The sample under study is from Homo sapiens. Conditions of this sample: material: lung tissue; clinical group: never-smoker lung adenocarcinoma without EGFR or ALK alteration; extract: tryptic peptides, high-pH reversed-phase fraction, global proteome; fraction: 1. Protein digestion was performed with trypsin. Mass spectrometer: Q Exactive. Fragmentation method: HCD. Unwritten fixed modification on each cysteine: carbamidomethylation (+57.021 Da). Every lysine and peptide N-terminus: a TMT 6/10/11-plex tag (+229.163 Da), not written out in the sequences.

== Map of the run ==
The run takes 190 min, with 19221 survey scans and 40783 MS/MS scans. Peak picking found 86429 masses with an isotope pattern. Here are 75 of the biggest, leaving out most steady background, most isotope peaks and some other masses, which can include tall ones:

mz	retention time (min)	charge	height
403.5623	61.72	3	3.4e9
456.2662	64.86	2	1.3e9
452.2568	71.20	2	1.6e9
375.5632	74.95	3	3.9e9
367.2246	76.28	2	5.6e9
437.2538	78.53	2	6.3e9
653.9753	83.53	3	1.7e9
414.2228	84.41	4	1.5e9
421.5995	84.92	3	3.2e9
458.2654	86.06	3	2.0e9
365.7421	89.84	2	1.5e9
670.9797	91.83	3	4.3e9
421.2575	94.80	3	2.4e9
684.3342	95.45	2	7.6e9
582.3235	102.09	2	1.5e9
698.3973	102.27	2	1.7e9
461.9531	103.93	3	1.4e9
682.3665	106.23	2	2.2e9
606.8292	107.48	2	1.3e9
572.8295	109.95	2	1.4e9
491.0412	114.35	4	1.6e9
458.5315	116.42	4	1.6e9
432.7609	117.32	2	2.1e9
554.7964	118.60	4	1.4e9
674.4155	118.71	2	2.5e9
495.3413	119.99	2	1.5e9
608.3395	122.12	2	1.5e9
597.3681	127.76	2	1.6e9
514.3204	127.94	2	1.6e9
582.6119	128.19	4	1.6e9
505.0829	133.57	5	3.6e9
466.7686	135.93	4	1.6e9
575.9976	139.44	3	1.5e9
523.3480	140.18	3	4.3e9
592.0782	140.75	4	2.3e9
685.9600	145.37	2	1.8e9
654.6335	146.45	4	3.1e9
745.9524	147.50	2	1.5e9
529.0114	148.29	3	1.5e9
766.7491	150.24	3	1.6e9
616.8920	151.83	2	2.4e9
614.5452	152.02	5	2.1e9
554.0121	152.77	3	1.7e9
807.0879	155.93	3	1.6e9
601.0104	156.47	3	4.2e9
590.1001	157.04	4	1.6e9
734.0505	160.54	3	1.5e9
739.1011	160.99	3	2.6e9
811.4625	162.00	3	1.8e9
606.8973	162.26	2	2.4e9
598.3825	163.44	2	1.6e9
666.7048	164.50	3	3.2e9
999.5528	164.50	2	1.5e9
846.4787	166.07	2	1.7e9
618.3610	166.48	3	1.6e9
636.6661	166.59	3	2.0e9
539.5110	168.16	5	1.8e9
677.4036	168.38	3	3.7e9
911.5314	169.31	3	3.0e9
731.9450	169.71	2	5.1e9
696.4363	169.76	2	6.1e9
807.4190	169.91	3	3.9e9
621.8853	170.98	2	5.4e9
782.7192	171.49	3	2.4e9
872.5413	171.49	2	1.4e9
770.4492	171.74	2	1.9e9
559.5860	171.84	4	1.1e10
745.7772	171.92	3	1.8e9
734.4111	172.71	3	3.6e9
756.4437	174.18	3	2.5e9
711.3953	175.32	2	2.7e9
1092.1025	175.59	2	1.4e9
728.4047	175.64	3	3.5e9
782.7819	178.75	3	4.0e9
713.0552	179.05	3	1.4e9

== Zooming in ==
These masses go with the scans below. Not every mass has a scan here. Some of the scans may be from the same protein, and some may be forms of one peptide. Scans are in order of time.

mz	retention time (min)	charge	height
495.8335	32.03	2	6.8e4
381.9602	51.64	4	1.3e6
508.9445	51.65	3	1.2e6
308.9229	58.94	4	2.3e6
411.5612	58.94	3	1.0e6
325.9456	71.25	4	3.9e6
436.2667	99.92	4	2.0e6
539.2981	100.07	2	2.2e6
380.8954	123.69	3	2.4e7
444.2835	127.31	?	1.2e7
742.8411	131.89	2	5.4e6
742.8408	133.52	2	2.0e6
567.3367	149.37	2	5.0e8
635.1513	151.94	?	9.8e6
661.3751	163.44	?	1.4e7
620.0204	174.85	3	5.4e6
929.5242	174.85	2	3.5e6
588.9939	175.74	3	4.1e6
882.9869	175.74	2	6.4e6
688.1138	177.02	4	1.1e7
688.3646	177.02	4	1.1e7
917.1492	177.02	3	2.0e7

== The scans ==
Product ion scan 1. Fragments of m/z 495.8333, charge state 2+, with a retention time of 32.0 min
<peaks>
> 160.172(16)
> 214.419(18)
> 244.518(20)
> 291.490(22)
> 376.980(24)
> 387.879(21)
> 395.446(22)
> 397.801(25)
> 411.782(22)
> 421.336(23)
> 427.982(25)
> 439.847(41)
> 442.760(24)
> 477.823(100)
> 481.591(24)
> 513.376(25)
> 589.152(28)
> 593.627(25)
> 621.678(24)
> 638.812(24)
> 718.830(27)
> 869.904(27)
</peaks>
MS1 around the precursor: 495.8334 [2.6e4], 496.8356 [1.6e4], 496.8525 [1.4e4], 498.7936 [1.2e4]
Peptide call: no reliable match

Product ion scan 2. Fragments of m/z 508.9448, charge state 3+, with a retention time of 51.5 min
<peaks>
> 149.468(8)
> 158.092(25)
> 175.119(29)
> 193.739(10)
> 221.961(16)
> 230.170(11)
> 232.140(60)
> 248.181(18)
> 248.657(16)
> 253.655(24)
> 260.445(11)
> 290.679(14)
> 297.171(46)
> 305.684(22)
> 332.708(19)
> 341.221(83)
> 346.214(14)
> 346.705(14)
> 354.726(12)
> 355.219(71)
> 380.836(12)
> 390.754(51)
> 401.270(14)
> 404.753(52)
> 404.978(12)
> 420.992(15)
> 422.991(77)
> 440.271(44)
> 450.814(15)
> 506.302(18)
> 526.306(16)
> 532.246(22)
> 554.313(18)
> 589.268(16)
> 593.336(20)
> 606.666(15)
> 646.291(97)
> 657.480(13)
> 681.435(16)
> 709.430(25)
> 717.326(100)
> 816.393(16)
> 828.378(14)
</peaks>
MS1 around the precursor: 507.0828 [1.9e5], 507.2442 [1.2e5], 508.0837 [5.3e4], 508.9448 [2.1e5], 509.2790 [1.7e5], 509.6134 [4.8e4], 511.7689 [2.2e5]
Peptide call: RHSVVAGGGGGEGR
Est. probability: 99%
Not ruled out: none found
Protein: La-related protein 1 (LARP1, Q6PKG0)
Identified fragments: y(1)-NH3 158.092, y(1) 175.119, intact tag 230.170, y(2) 232.140, b(2)-NH3++ 253.655, b(3)-NH3++ 297.171, b(3)++ 305.684, b(4)-H2O++ 346.214, b(4)-NH3++ 346.705, b(4)++ 355.219, b(5)++ 404.753, b(6)++ 440.271, b(2)-NH3 506.302, y(6) 532.246, b(10)++ 554.313, y(7) 589.268, b(3)-NH3 593.336, y(8) 646.291, a(4) 681.435, b(4) 709.430, y(9) 717.326, y(10) 816.393

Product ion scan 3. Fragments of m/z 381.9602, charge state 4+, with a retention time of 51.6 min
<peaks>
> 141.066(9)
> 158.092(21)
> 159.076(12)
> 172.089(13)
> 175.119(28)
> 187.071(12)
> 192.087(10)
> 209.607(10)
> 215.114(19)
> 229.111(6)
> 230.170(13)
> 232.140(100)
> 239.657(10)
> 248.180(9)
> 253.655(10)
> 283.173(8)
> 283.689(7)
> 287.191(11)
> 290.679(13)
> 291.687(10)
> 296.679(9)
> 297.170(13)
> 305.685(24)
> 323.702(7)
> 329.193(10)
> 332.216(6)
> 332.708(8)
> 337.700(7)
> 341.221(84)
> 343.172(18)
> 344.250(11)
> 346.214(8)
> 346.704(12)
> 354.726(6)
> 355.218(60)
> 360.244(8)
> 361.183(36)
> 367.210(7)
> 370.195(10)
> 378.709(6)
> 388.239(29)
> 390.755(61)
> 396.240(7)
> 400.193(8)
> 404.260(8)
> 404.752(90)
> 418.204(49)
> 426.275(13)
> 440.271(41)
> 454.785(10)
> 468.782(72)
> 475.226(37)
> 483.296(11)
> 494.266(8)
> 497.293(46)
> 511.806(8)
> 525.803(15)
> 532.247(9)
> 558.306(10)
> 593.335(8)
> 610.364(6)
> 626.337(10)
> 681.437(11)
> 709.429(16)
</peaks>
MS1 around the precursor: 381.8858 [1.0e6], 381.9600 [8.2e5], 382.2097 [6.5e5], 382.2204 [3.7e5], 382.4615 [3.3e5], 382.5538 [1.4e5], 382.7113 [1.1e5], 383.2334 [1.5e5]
Same neutral mass as scan 2, at another charge and at about the same time. Recurring here: scan 2's b(3)++, b(4), b(4)++, b(5)++, b(6)++, y(1), y(2) and y(6).
Peptide call: RHSVVAGGGGGEGR
Est. probability: 99%
Not ruled out: none found
Protein: La-related protein 1 (LARP1, Q6PKG0)
Identified fragments: y(1)-NH3 158.092, int GE-CO 159.076, y(3)-H2O++ 172.089, y(1) 175.119, int GE 187.071, y(4)++ 209.607, y(2)-NH3 215.114, y(5)-H2O++ 229.111, intact tag 230.170, y(2) 232.140, b(2)-NH3++ 253.655, b(3)-H2O++ 296.679, b(3)-NH3++ 297.170, b(3)++ 305.685, y(3)-H2O 343.172, b(4)-H2O++ 346.214, b(4)-NH3++ 346.704, b(4)++ 355.218, y(3) 361.183, b(5)-NH3++ 396.240, y(4)-H2O 400.193, b(5)++ 404.752, y(4) 418.204, b(6)++ 440.271, b(7)++ 468.782, y(5) 475.226, b(8)++ 497.293, b(9)++ 525.803, y(6) 532.247, b(3)-NH3 593.335, b(3) 610.364, a(4) 681.437, b(4) 709.429

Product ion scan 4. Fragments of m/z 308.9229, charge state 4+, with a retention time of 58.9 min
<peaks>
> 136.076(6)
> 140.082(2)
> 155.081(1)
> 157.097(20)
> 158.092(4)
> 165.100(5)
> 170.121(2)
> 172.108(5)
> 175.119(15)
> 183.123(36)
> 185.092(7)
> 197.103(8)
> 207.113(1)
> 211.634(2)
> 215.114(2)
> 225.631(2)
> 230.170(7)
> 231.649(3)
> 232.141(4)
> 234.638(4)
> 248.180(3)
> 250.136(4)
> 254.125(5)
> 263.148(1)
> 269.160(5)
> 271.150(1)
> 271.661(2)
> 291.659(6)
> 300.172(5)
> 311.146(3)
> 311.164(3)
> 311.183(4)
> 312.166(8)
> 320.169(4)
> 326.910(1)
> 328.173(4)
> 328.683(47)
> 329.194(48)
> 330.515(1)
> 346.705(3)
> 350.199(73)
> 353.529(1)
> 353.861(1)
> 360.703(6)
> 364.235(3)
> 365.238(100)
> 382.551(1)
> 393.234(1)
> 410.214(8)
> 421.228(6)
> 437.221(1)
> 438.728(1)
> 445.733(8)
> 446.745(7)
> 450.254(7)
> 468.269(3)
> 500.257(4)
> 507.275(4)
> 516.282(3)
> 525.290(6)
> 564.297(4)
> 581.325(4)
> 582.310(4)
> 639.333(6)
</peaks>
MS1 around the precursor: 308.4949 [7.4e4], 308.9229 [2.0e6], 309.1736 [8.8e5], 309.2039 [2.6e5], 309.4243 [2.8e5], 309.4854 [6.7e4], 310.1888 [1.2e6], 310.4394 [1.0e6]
Peptide call: SPYGGGRPGR
Est. probability: 99%
Not ruled out: none found
Protein: Small ribosomal subunit protein uS4 (RPS9, P46781)
Identified fragments: Imm-Y 136.076, y(1)-NH3 158.092, y(3)++ 165.100, y(1) 175.119, y(2)-NH3 215.114, intact tag 230.170, y(2) 232.141, y(4)-NH3++ 234.638, y(5)-NH3++ 263.148, int GGR 271.150, y(5)++ 271.661, y(6)-NH3++ 291.659, y(6)++ 300.172, y(3)-H2O 311.183, y(3)-NH3 312.166, y(7)-NH3++ 320.169, int GGGR 328.173, y(7)++ 328.683, y(3) 329.194, y(8)++ 410.214, y(4)-NH3 468.269, y(5)-NH3 525.290, y(6)-NH3 582.310, y(7)-NH3 639.333

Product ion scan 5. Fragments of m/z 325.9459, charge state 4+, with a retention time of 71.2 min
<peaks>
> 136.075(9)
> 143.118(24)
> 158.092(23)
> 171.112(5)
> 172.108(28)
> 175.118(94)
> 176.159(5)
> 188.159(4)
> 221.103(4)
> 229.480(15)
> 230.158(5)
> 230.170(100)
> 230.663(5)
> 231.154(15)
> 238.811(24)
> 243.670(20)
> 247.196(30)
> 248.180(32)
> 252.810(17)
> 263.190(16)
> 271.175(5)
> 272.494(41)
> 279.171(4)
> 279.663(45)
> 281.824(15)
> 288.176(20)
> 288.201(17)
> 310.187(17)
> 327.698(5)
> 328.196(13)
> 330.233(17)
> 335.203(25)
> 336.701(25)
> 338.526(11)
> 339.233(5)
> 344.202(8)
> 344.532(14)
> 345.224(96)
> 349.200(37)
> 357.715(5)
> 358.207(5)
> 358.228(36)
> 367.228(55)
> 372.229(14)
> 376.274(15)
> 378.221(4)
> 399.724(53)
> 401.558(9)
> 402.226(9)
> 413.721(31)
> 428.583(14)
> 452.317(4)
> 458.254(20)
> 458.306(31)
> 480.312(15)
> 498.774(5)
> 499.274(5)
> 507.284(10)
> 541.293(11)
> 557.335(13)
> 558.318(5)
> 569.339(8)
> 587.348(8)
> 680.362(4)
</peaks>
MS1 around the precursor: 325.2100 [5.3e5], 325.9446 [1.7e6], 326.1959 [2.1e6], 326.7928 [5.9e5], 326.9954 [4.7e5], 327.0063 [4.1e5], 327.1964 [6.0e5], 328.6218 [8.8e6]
Peptide call: RGDRELGIR
Est. probability: 99%
Not ruled out: none found
Protein: Armadillo repeat-containing protein 10 (ARMC10, Q8N2F6)
Identified fragments: int LG-CO 143.118, y(1)-NH3 158.092, int LG 171.112, y(1) 175.118, intact tag 230.170, b(4)+++ 238.811, y(2)-NH3 271.175, b(3)++ 279.663, b(5)+++ 281.824, y(2) 288.201, y(3)-NH3 328.196, b(7)+++ 338.526, y(3) 345.224, b(4)-NH3++ 349.200, b(4)++ 357.715, y(6)++ 372.229, b(5)-NH3++ 413.721, y(8)++ 458.254, y(4) 458.306, b(7)-NH3++ 498.774, b(7)-NH3++ 13C 499.274, b(7)++ 507.284, b(3)-NH3 541.293, b(3) 558.318, y(5)-H2O 569.339, y(5) 587.348

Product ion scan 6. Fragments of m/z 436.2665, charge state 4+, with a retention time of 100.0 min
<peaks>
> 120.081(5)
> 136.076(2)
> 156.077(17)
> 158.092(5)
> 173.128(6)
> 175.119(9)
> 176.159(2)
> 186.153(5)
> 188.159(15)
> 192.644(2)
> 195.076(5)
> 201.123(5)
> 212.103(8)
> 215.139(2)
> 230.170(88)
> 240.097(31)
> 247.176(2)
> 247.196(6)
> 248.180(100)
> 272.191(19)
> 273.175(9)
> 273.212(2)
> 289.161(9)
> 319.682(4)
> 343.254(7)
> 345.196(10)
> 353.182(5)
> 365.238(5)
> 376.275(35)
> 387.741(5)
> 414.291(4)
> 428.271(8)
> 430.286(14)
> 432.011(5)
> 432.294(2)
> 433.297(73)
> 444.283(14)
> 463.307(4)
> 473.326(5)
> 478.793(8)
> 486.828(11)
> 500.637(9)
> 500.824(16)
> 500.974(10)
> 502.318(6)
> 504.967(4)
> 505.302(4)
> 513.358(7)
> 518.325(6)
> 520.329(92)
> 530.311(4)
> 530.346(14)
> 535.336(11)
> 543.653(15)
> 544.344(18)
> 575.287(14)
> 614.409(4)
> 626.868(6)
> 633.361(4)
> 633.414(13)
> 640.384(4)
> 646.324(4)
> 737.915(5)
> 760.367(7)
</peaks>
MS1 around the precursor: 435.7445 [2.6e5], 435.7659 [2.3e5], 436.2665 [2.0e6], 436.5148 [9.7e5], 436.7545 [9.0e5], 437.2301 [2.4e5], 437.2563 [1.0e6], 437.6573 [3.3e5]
Peptide call: unassigned

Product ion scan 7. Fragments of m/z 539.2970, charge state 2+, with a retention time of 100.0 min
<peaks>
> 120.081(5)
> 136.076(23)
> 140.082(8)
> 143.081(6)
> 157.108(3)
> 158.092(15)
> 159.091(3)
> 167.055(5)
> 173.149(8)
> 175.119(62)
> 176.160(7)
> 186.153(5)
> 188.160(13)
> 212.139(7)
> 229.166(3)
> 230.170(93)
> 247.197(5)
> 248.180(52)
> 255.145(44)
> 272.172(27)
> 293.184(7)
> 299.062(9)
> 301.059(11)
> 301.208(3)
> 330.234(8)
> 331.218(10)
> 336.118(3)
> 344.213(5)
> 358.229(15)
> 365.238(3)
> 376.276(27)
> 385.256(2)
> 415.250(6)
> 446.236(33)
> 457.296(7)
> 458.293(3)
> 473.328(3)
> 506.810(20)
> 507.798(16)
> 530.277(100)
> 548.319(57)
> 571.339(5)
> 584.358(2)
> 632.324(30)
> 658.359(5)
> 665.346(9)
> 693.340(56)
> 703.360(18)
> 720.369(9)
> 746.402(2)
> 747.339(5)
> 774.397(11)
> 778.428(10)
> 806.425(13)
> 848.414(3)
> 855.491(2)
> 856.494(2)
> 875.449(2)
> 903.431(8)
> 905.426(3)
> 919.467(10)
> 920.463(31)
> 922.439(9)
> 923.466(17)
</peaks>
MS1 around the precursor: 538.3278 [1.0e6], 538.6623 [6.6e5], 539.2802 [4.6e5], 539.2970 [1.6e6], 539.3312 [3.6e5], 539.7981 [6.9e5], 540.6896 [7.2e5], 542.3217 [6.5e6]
Peptide call: QGDYIPR
Est. probability: 99%
Not ruled out: none found
Protein: Acyl-CoA dehydrogenase family member 10 (ACAD10, Q6JQN1)
Identified fragments: Imm-Y 136.076, y(1)-H2O 157.108, y(1)-NH3 158.092, y(1) 175.119, intact tag 230.170, y(2)-NH3 255.145, y(2) 272.172, a(1) 330.234, int GDY 336.118, b(1) 358.229, y(3) 385.256, b(2) 415.250, b(3) 530.277, y(4) 548.319, a(4) 665.346, b(4) 693.340, y(6) 720.369, a(5) 778.428, b(5) 806.425

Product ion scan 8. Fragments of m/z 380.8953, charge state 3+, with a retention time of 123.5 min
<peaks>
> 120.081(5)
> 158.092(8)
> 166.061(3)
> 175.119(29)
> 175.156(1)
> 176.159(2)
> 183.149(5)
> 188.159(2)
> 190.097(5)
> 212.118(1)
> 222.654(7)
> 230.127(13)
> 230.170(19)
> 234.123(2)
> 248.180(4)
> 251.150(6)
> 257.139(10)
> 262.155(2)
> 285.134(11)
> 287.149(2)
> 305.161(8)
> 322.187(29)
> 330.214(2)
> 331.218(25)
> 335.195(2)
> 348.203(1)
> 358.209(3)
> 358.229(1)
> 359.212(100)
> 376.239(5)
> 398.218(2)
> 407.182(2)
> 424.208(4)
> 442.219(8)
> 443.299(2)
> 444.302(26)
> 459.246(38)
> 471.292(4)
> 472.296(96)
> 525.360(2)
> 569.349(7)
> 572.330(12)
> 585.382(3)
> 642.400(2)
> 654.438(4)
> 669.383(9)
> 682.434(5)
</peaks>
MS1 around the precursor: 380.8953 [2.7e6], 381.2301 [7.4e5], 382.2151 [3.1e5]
Peptide call: EIPLHFR
Est. probability: 99%
Not ruled out: none found
Protein: Matrilysin (MMP7, P09237)
Identified fragments: Imm-F 120.081, y(1)-NH3 158.092, y(1) 175.119, y(3)++ 230.127, intact tag 230.170, int LH 251.150, int HF-CO 257.139, int HF 285.134, y(2)-NH3 305.161, y(2) 322.187, a(1) 331.218, y(5)++ 335.195, int PLH 348.203, b(1) 359.212, int LHF 398.218, y(3)-NH3 442.219, a(2) 444.302, y(3) 459.246, b(2) 472.296, b(3) 569.349, y(4) 572.330, a(4) 654.438, y(5) 669.383, b(4) 682.434

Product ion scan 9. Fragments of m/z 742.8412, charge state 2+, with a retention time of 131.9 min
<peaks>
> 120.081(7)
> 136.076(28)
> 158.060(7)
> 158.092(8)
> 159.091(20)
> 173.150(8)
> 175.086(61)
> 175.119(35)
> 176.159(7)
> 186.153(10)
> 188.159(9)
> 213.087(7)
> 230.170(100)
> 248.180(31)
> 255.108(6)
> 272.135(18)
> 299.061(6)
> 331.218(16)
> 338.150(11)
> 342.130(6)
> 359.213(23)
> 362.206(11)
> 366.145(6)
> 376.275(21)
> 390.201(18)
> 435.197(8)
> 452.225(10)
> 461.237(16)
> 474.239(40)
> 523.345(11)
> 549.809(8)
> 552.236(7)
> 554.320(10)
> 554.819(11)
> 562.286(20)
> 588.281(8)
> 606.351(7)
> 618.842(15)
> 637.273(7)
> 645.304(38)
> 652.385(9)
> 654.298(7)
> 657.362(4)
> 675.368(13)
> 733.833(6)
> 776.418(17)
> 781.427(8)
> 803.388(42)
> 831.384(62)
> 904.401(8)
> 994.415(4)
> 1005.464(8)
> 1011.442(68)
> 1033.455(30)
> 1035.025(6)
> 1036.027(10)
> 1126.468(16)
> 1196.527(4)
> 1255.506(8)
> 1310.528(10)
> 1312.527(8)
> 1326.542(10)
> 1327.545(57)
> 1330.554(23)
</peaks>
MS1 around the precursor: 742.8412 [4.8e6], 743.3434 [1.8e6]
Peptide call: EDGGGWW(ox)YNR
Est. probability: 90%
Not ruled out: none found
Protein: Fibrinogen beta chain (FGB, P02675)
Identified fragments: Imm-Y 136.076, y(1)-NH3 158.092, Imm-W 159.091, y(1) 175.119, intact tag 230.170, y(2)-NH3 272.135, a(1) 331.218, int W(ox)Y-CO 338.150, b(1) 359.213, int W(ox)Y 366.145, y(3)-NH3 435.197, y(3) 452.225, b(2) 474.239, b(4) 588.281, y(4)-NH3 637.273, b(5) 645.304, y(4) 654.298, prec-H2O++ 733.833, a(6) 803.388, b(6) 831.384, y(8)-NH3 994.415, a(7) 1005.464, y(8) 1011.442, b(7) 1033.455, y(9) 1126.468, b(8) 1196.527

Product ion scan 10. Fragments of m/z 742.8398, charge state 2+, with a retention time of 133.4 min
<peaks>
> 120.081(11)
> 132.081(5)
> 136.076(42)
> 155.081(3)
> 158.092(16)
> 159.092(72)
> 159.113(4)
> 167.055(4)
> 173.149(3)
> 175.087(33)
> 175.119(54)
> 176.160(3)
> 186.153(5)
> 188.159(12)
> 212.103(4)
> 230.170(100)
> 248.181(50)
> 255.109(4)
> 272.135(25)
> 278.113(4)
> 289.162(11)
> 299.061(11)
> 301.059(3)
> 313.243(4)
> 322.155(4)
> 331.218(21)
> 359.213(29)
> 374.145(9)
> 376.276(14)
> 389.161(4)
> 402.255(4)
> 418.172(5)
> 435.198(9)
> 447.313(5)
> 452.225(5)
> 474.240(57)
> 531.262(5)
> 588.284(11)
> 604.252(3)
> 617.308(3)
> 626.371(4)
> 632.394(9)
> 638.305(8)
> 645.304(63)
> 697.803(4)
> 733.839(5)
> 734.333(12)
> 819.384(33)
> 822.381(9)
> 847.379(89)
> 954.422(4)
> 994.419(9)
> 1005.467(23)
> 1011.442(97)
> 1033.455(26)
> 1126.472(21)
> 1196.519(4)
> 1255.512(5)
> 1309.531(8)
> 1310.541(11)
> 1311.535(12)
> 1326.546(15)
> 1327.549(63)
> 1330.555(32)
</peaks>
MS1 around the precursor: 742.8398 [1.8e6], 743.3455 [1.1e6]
Same precursor as scan 9, but 2 min later. A modification may sit on another residue here, which would move the fragments between the two sites. Shared peaks include that scan's b(4), b(5), b(7), b(8), y(1), y(3), y(8) and y(9).
Peptide call: EDGGGW(ox)WYNR
Est. probability: 90%
Not ruled out: none found
Protein: Fibrinogen beta chain (FGB, P02675)
Identified fragments: Imm-Y 136.076, y(1)-NH3 158.092, Imm-W 159.092, y(1) 175.119, intact tag 230.170, y(2)-NH3 272.135, int YN 278.113, y(2) 289.162, a(1) 331.218, b(1) 359.213, int GGGW(ox) 374.145, int W(ox)W 389.161, y(3)-NH3 435.198, y(3) 452.225, b(2) 474.240, b(3) 531.262, b(4) 588.284, a(5) 617.308, y(4) 638.305, b(5) 645.304, prec-H2O++ 733.839, prec-NH3++ 734.333, a(6) 819.384, b(6) 847.379, y(7) 954.422, y(8)-NH3 994.419, a(7) 1005.467, y(8) 1011.442, b(7) 1033.455, y(9) 1126.472, b(8) 1196.519

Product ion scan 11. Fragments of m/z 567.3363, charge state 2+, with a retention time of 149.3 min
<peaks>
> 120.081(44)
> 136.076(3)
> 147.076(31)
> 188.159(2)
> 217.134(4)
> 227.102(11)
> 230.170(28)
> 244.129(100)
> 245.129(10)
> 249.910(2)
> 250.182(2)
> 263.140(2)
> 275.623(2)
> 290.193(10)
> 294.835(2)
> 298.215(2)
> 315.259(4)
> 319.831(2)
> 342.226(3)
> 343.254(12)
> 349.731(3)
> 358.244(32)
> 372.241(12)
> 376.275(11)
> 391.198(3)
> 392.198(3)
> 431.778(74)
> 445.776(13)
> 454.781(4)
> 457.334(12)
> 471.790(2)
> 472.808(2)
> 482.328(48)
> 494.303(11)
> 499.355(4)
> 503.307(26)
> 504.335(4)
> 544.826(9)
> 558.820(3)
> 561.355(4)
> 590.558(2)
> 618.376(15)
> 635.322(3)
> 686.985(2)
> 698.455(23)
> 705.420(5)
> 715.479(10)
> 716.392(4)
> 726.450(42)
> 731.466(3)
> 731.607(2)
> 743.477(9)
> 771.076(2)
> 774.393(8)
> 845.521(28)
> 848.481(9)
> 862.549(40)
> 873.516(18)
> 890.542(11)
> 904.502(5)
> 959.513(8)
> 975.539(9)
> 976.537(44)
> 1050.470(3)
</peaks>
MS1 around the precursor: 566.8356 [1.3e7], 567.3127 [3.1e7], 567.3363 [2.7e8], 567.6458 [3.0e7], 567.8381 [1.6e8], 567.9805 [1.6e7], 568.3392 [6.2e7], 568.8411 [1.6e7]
Peptide call: IRPFFPQ
Est. probability: 95%
Not ruled out: none found
Protein: Fibrinogen beta chain (FGB, P02675)
Identified fragments: Imm-F 120.081, y(1) 147.076, int PF-CO 217.134, y(2)-NH3 227.102, intact tag 230.170, y(2) 244.129, int PF 245.129, a(1) 315.259, b(1) 343.254, b(4)++ 372.241, y(3) 391.198, int PFF 392.198, b(5)++ 445.776, b(2)-NH3 482.328, b(6)++ 494.303, b(2) 499.355, prec-NH3++ 558.820, y(5) 635.322, a(4) 715.479, b(4)-NH3 726.450, b(4) 743.477, y(6)-NH3 774.393, a(5) 862.549, b(5)-NH3 873.516, b(5) 890.542

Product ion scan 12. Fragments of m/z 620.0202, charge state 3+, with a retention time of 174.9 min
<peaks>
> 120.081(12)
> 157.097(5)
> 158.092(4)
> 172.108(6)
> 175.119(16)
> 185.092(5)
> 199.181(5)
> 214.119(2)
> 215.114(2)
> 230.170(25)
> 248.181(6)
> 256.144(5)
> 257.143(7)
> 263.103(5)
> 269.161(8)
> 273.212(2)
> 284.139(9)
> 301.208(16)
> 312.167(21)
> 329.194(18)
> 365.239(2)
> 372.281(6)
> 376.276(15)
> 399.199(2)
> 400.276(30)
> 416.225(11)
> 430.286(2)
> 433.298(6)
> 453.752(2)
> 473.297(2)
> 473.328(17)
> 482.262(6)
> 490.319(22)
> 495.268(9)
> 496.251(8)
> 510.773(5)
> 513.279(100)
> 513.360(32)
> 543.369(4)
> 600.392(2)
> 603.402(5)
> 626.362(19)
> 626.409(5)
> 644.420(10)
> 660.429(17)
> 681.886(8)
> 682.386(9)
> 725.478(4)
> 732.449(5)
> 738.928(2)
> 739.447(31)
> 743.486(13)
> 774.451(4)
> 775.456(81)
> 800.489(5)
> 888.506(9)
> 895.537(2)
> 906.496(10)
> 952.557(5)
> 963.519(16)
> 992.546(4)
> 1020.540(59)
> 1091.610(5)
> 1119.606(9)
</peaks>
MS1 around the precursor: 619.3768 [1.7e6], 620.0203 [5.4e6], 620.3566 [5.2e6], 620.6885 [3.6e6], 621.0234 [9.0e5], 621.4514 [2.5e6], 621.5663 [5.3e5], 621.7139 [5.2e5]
Peptide call: AVIFDMGGVLIPSPGR
Est. probability: 99%
Not ruled out: none found
Protein: Acyl-CoA dehydrogenase family member 10 (ACAD10, Q6JQN1)
Identified fragments: Imm-F 120.081, int GV 157.097, y(1)-NH3 158.092, y(1) 175.119, int PS 185.092, int GGV 214.119, y(2)-NH3 215.114, intact tag 230.170, y(5)++ 257.143, int FD 263.103, a(1) 273.212, b(1) 301.208, y(3)-NH3 312.167, y(3) 329.194, a(2) 372.281, y(4)-NH3 399.199, b(2) 400.276, y(4) 416.225, y(5)-H2O 495.268, y(5)-NH3 496.251, y(5) 513.279, b(3) 513.360, y(6) 626.362, b(4) 660.429, y(7) 739.447, b(5) 775.456, y(9) 895.537, b(6) 906.496, y(10) 952.557, b(7) 963.519, a(8) 992.546, b(8) 1020.540, a(9) 1091.610, b(9) 1119.606
Probable second peptide in the scan: SILTVPWVELGGK, 3+, precursor 619.71. Ions: y(1) 376.276, b(2) 430.286, y(2) 433.298, y(3) 490.319, b(3) 543.369, y(4) 603.402, b(4) 644.420, y(5) 732.449, b(5) 743.486

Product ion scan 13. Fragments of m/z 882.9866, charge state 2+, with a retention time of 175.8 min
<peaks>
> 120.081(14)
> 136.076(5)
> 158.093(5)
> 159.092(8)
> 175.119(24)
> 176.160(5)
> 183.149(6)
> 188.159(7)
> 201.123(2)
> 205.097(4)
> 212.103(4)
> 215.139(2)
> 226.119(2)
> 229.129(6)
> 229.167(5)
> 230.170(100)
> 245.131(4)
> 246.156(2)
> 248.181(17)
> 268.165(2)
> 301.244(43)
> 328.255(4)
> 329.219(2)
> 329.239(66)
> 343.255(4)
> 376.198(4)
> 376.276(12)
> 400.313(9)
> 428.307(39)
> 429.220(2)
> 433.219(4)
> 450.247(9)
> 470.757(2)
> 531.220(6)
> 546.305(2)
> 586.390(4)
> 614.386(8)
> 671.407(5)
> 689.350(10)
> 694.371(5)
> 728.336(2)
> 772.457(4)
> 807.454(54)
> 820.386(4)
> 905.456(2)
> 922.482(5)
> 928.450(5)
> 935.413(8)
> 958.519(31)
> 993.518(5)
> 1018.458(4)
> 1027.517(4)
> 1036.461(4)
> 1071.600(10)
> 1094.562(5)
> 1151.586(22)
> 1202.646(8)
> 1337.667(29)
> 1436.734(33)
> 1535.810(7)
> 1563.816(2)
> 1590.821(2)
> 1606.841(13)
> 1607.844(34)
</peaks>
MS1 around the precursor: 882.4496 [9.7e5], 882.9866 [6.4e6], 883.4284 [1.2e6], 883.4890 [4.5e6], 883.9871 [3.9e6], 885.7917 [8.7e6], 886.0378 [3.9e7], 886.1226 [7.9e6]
Peptide call: VVWGTADIMIGFAR
Est. probability: 99%
Not ruled out: none found
Protein: Matrilysin (MMP7, P09237)
Identified fragments: Imm-F 120.081, y(1)-NH3 158.093, Imm-W 159.092, y(1) 175.119, int GF 205.097, y(2)-NH3 229.129, intact tag 230.170, int IM 245.131, y(2) 246.156, a(1) 301.244, b(1) 329.239, y(3)-NH3 376.198, a(2) 400.313, b(2) 428.307, y(4)-NH3 433.219, y(4) 450.247, y(5)-NH3 546.305, a(3) 586.390, b(3) 614.386, b(4) 671.407, y(6) 694.371, b(5) 772.457, y(7) 807.454, y(8)-NH3 905.456, y(8) 922.482, b(7) 958.519, y(9) 993.518, b(8) 1071.600, y(10) 1094.562, y(11) 1151.586, b(9) 1202.646, y(12) 1337.667, y(13) 1436.734
Probable second peptide in the scan: GCIEMDTLNEEVVSLYNFER, 3+, precursor 883.09. Ions: b(4) 689.350, y(5) 728.336, b(5) 820.386, y(7) 928.450, b(6) 935.413, y(8) 1027.517, b(7) 1036.461

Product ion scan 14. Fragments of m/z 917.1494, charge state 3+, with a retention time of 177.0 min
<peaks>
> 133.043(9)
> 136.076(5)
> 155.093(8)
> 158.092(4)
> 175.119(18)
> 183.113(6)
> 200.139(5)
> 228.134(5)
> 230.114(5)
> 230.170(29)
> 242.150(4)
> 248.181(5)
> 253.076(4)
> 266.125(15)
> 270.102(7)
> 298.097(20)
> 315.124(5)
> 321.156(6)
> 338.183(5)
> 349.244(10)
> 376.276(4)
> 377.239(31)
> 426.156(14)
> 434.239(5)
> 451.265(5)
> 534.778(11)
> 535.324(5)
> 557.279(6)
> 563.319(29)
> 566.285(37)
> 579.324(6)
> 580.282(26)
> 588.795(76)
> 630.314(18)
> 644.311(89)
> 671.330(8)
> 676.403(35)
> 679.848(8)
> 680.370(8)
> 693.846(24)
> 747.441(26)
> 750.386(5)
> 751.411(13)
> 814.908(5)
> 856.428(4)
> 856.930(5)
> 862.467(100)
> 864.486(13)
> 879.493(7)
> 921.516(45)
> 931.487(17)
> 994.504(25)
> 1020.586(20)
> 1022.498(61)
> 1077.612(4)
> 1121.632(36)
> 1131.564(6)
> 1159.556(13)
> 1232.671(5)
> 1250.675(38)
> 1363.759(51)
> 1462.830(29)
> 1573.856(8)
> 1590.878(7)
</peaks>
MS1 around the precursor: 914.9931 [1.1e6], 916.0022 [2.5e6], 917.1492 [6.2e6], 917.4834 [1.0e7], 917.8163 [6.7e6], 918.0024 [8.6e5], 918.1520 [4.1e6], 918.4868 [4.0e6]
Peptide call: FWLADCHQVLETVGLATQLYR
Est. probability: 99%
Not ruled out: none found
Protein: Ankyrin-3 (ANK3, Q12955)
Identified fragments: Imm-C(cam) 133.043, Imm-Y 136.076, y(1)-NH3 158.092, y(1) 175.119, int QV-CO 200.139, int QV 228.134, int TQ 230.114, intact tag 230.170, int QL 242.150, int HQ 266.125, int CH-CO 270.102, int CH 298.097, y(2)-NH3 321.156, y(2) 338.183, a(1) 349.244, b(1) 377.239, int CHQ 426.156, y(3)-NH3 434.239, y(3) 451.265, a(2) 535.324, b(2) 563.319, y(4) 579.324, b(7)++ 580.282, b(8)++ 644.311, b(3) 676.403, y(5) 680.370, b(9)++ 693.846, b(4) 747.441, b(10)++ 750.386, y(6) 751.411, b(11)++ 814.908, b(12)-H2O++ 856.428, b(12)-H2O++ 13C 856.930, b(5) 862.467, y(8) 921.516, a(6) 994.504, y(9) 1020.586, b(6) 1022.498, y(10) 1121.632, a(7) 1131.564, b(7) 1159.556, y(11)-H2O 1232.671, y(11) 1250.675, y(12) 1363.759, y(13) 1462.830, y(14)-NH3 1573.856, y(14) 1590.878

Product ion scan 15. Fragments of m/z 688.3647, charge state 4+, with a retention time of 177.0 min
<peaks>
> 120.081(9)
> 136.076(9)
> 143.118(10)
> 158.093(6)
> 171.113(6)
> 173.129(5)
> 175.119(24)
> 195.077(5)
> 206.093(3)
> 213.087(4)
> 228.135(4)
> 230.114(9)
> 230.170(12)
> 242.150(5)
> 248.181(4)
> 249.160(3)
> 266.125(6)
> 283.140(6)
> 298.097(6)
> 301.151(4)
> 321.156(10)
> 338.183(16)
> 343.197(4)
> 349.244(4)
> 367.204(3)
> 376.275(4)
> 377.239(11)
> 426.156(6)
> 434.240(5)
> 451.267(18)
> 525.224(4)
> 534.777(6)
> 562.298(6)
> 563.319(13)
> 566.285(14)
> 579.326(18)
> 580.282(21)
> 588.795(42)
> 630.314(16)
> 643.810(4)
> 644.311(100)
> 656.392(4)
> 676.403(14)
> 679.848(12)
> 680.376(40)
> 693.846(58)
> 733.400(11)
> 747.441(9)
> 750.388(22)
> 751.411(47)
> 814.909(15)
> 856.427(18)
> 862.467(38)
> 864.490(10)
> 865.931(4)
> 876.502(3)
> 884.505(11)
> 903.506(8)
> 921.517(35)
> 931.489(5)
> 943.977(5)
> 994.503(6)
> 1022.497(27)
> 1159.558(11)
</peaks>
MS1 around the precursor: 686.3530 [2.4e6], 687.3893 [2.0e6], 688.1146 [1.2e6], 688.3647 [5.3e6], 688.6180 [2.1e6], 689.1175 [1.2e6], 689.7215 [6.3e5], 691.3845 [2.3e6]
Peptide call: FWLADCHQVLETVGLATQLYR picked at isotope +1
Est. probability: 99%
Not ruled out: none found
Protein: Ankyrin-3 (ANK3, Q12955)
Identified fragments: Imm-F 120.081, Imm-Y 136.076, int GL-CO 143.118, y(1)-NH3 158.093, int GL 171.113, y(1) 175.119, int QV 228.135, int TQ 230.114, intact tag 230.170, int QL 242.150, int HQ 266.125, int ATQ-H2O 283.140, int CH 298.097, int ATQ 301.151, y(2)-NH3 321.156, y(2) 338.183, int TQL 343.197, a(1) 349.244, y(6)-H2O++ 367.204, b(1) 377.239, int CHQ 426.156, y(3)-NH3 434.240, y(3) 451.267, int CHQV 525.224, y(4)-NH3 562.298, b(2) 563.319, y(4) 579.326, b(7)++ 580.282, b(8)++ 644.311, b(3) 676.403, y(5) 680.376, b(9)++ 693.846, y(6)-H2O 733.400, b(4) 747.441, b(10)++ 750.388, y(6) 751.411, b(11)++ 814.909, b(12)-H2O++ 856.427, b(5) 862.467, y(7) 864.490, y(8)-H2O 903.506, y(8) 921.517, a(6) 994.503, b(6) 1022.497, b(7) 1159.558

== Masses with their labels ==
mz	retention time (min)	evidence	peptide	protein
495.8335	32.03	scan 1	unknown	-
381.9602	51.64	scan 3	RHSVVAGGGGGEGR	LARP1
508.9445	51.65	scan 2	RHSVVAGGGGGEGR	LARP1
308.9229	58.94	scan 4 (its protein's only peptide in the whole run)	SPYGGGRPGR	RPS9 (rests on one peptide)
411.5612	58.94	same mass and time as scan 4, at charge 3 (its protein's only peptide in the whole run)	SPYGGGRPGR	RPS9 (rests on one peptide)
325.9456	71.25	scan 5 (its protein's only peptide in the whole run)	RGDRELGIR	ARMC10 (rests on one peptide)
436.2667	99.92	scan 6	unknown	-
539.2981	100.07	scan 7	QGDYIPR	ACAD10
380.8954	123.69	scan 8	EIPLHFR	MMP7
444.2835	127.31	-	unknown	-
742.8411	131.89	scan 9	EDGGGWW(ox)YNR	FGB
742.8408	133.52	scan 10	EDGGGW(ox)WYNR	FGB
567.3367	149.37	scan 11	IRPFFPQ	FGB
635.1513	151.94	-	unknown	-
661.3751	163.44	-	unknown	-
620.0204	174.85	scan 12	AVIFDMGGVLIPSPGR	ACAD10
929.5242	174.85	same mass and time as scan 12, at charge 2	AVIFDMGGVLIPSPGR	ACAD10
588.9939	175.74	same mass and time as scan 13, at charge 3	VVWGTADIMIGFAR	MMP7
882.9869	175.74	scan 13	VVWGTADIMIGFAR	MMP7
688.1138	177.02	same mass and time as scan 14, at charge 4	FWLADCHQVLETVGLATQLYR	ANK3
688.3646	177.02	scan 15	FWLADCHQVLETVGLATQLYR picked at isotope +1	ANK3
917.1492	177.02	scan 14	FWLADCHQVLETVGLATQLYR	ANK3

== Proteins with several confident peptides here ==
- Scans 7 and 12: 2 peptides of Acyl-CoA dehydrogenase family member 10 (ACAD10, Q6JQN1). These scans cover residues 44-59 and 414-420 of its 1059 residues.
- Scans 8 and 13: 2 peptides of Matrilysin (MMP7, P09237). These scans cover residues 139-145 and 147-160 of its 267 residues.
- Scans 9, 10 and 11: 2 peptides of Fibrinogen beta chain (FGB, P02675). These scans cover residues 427-436 and 484-490 of its 491 residues.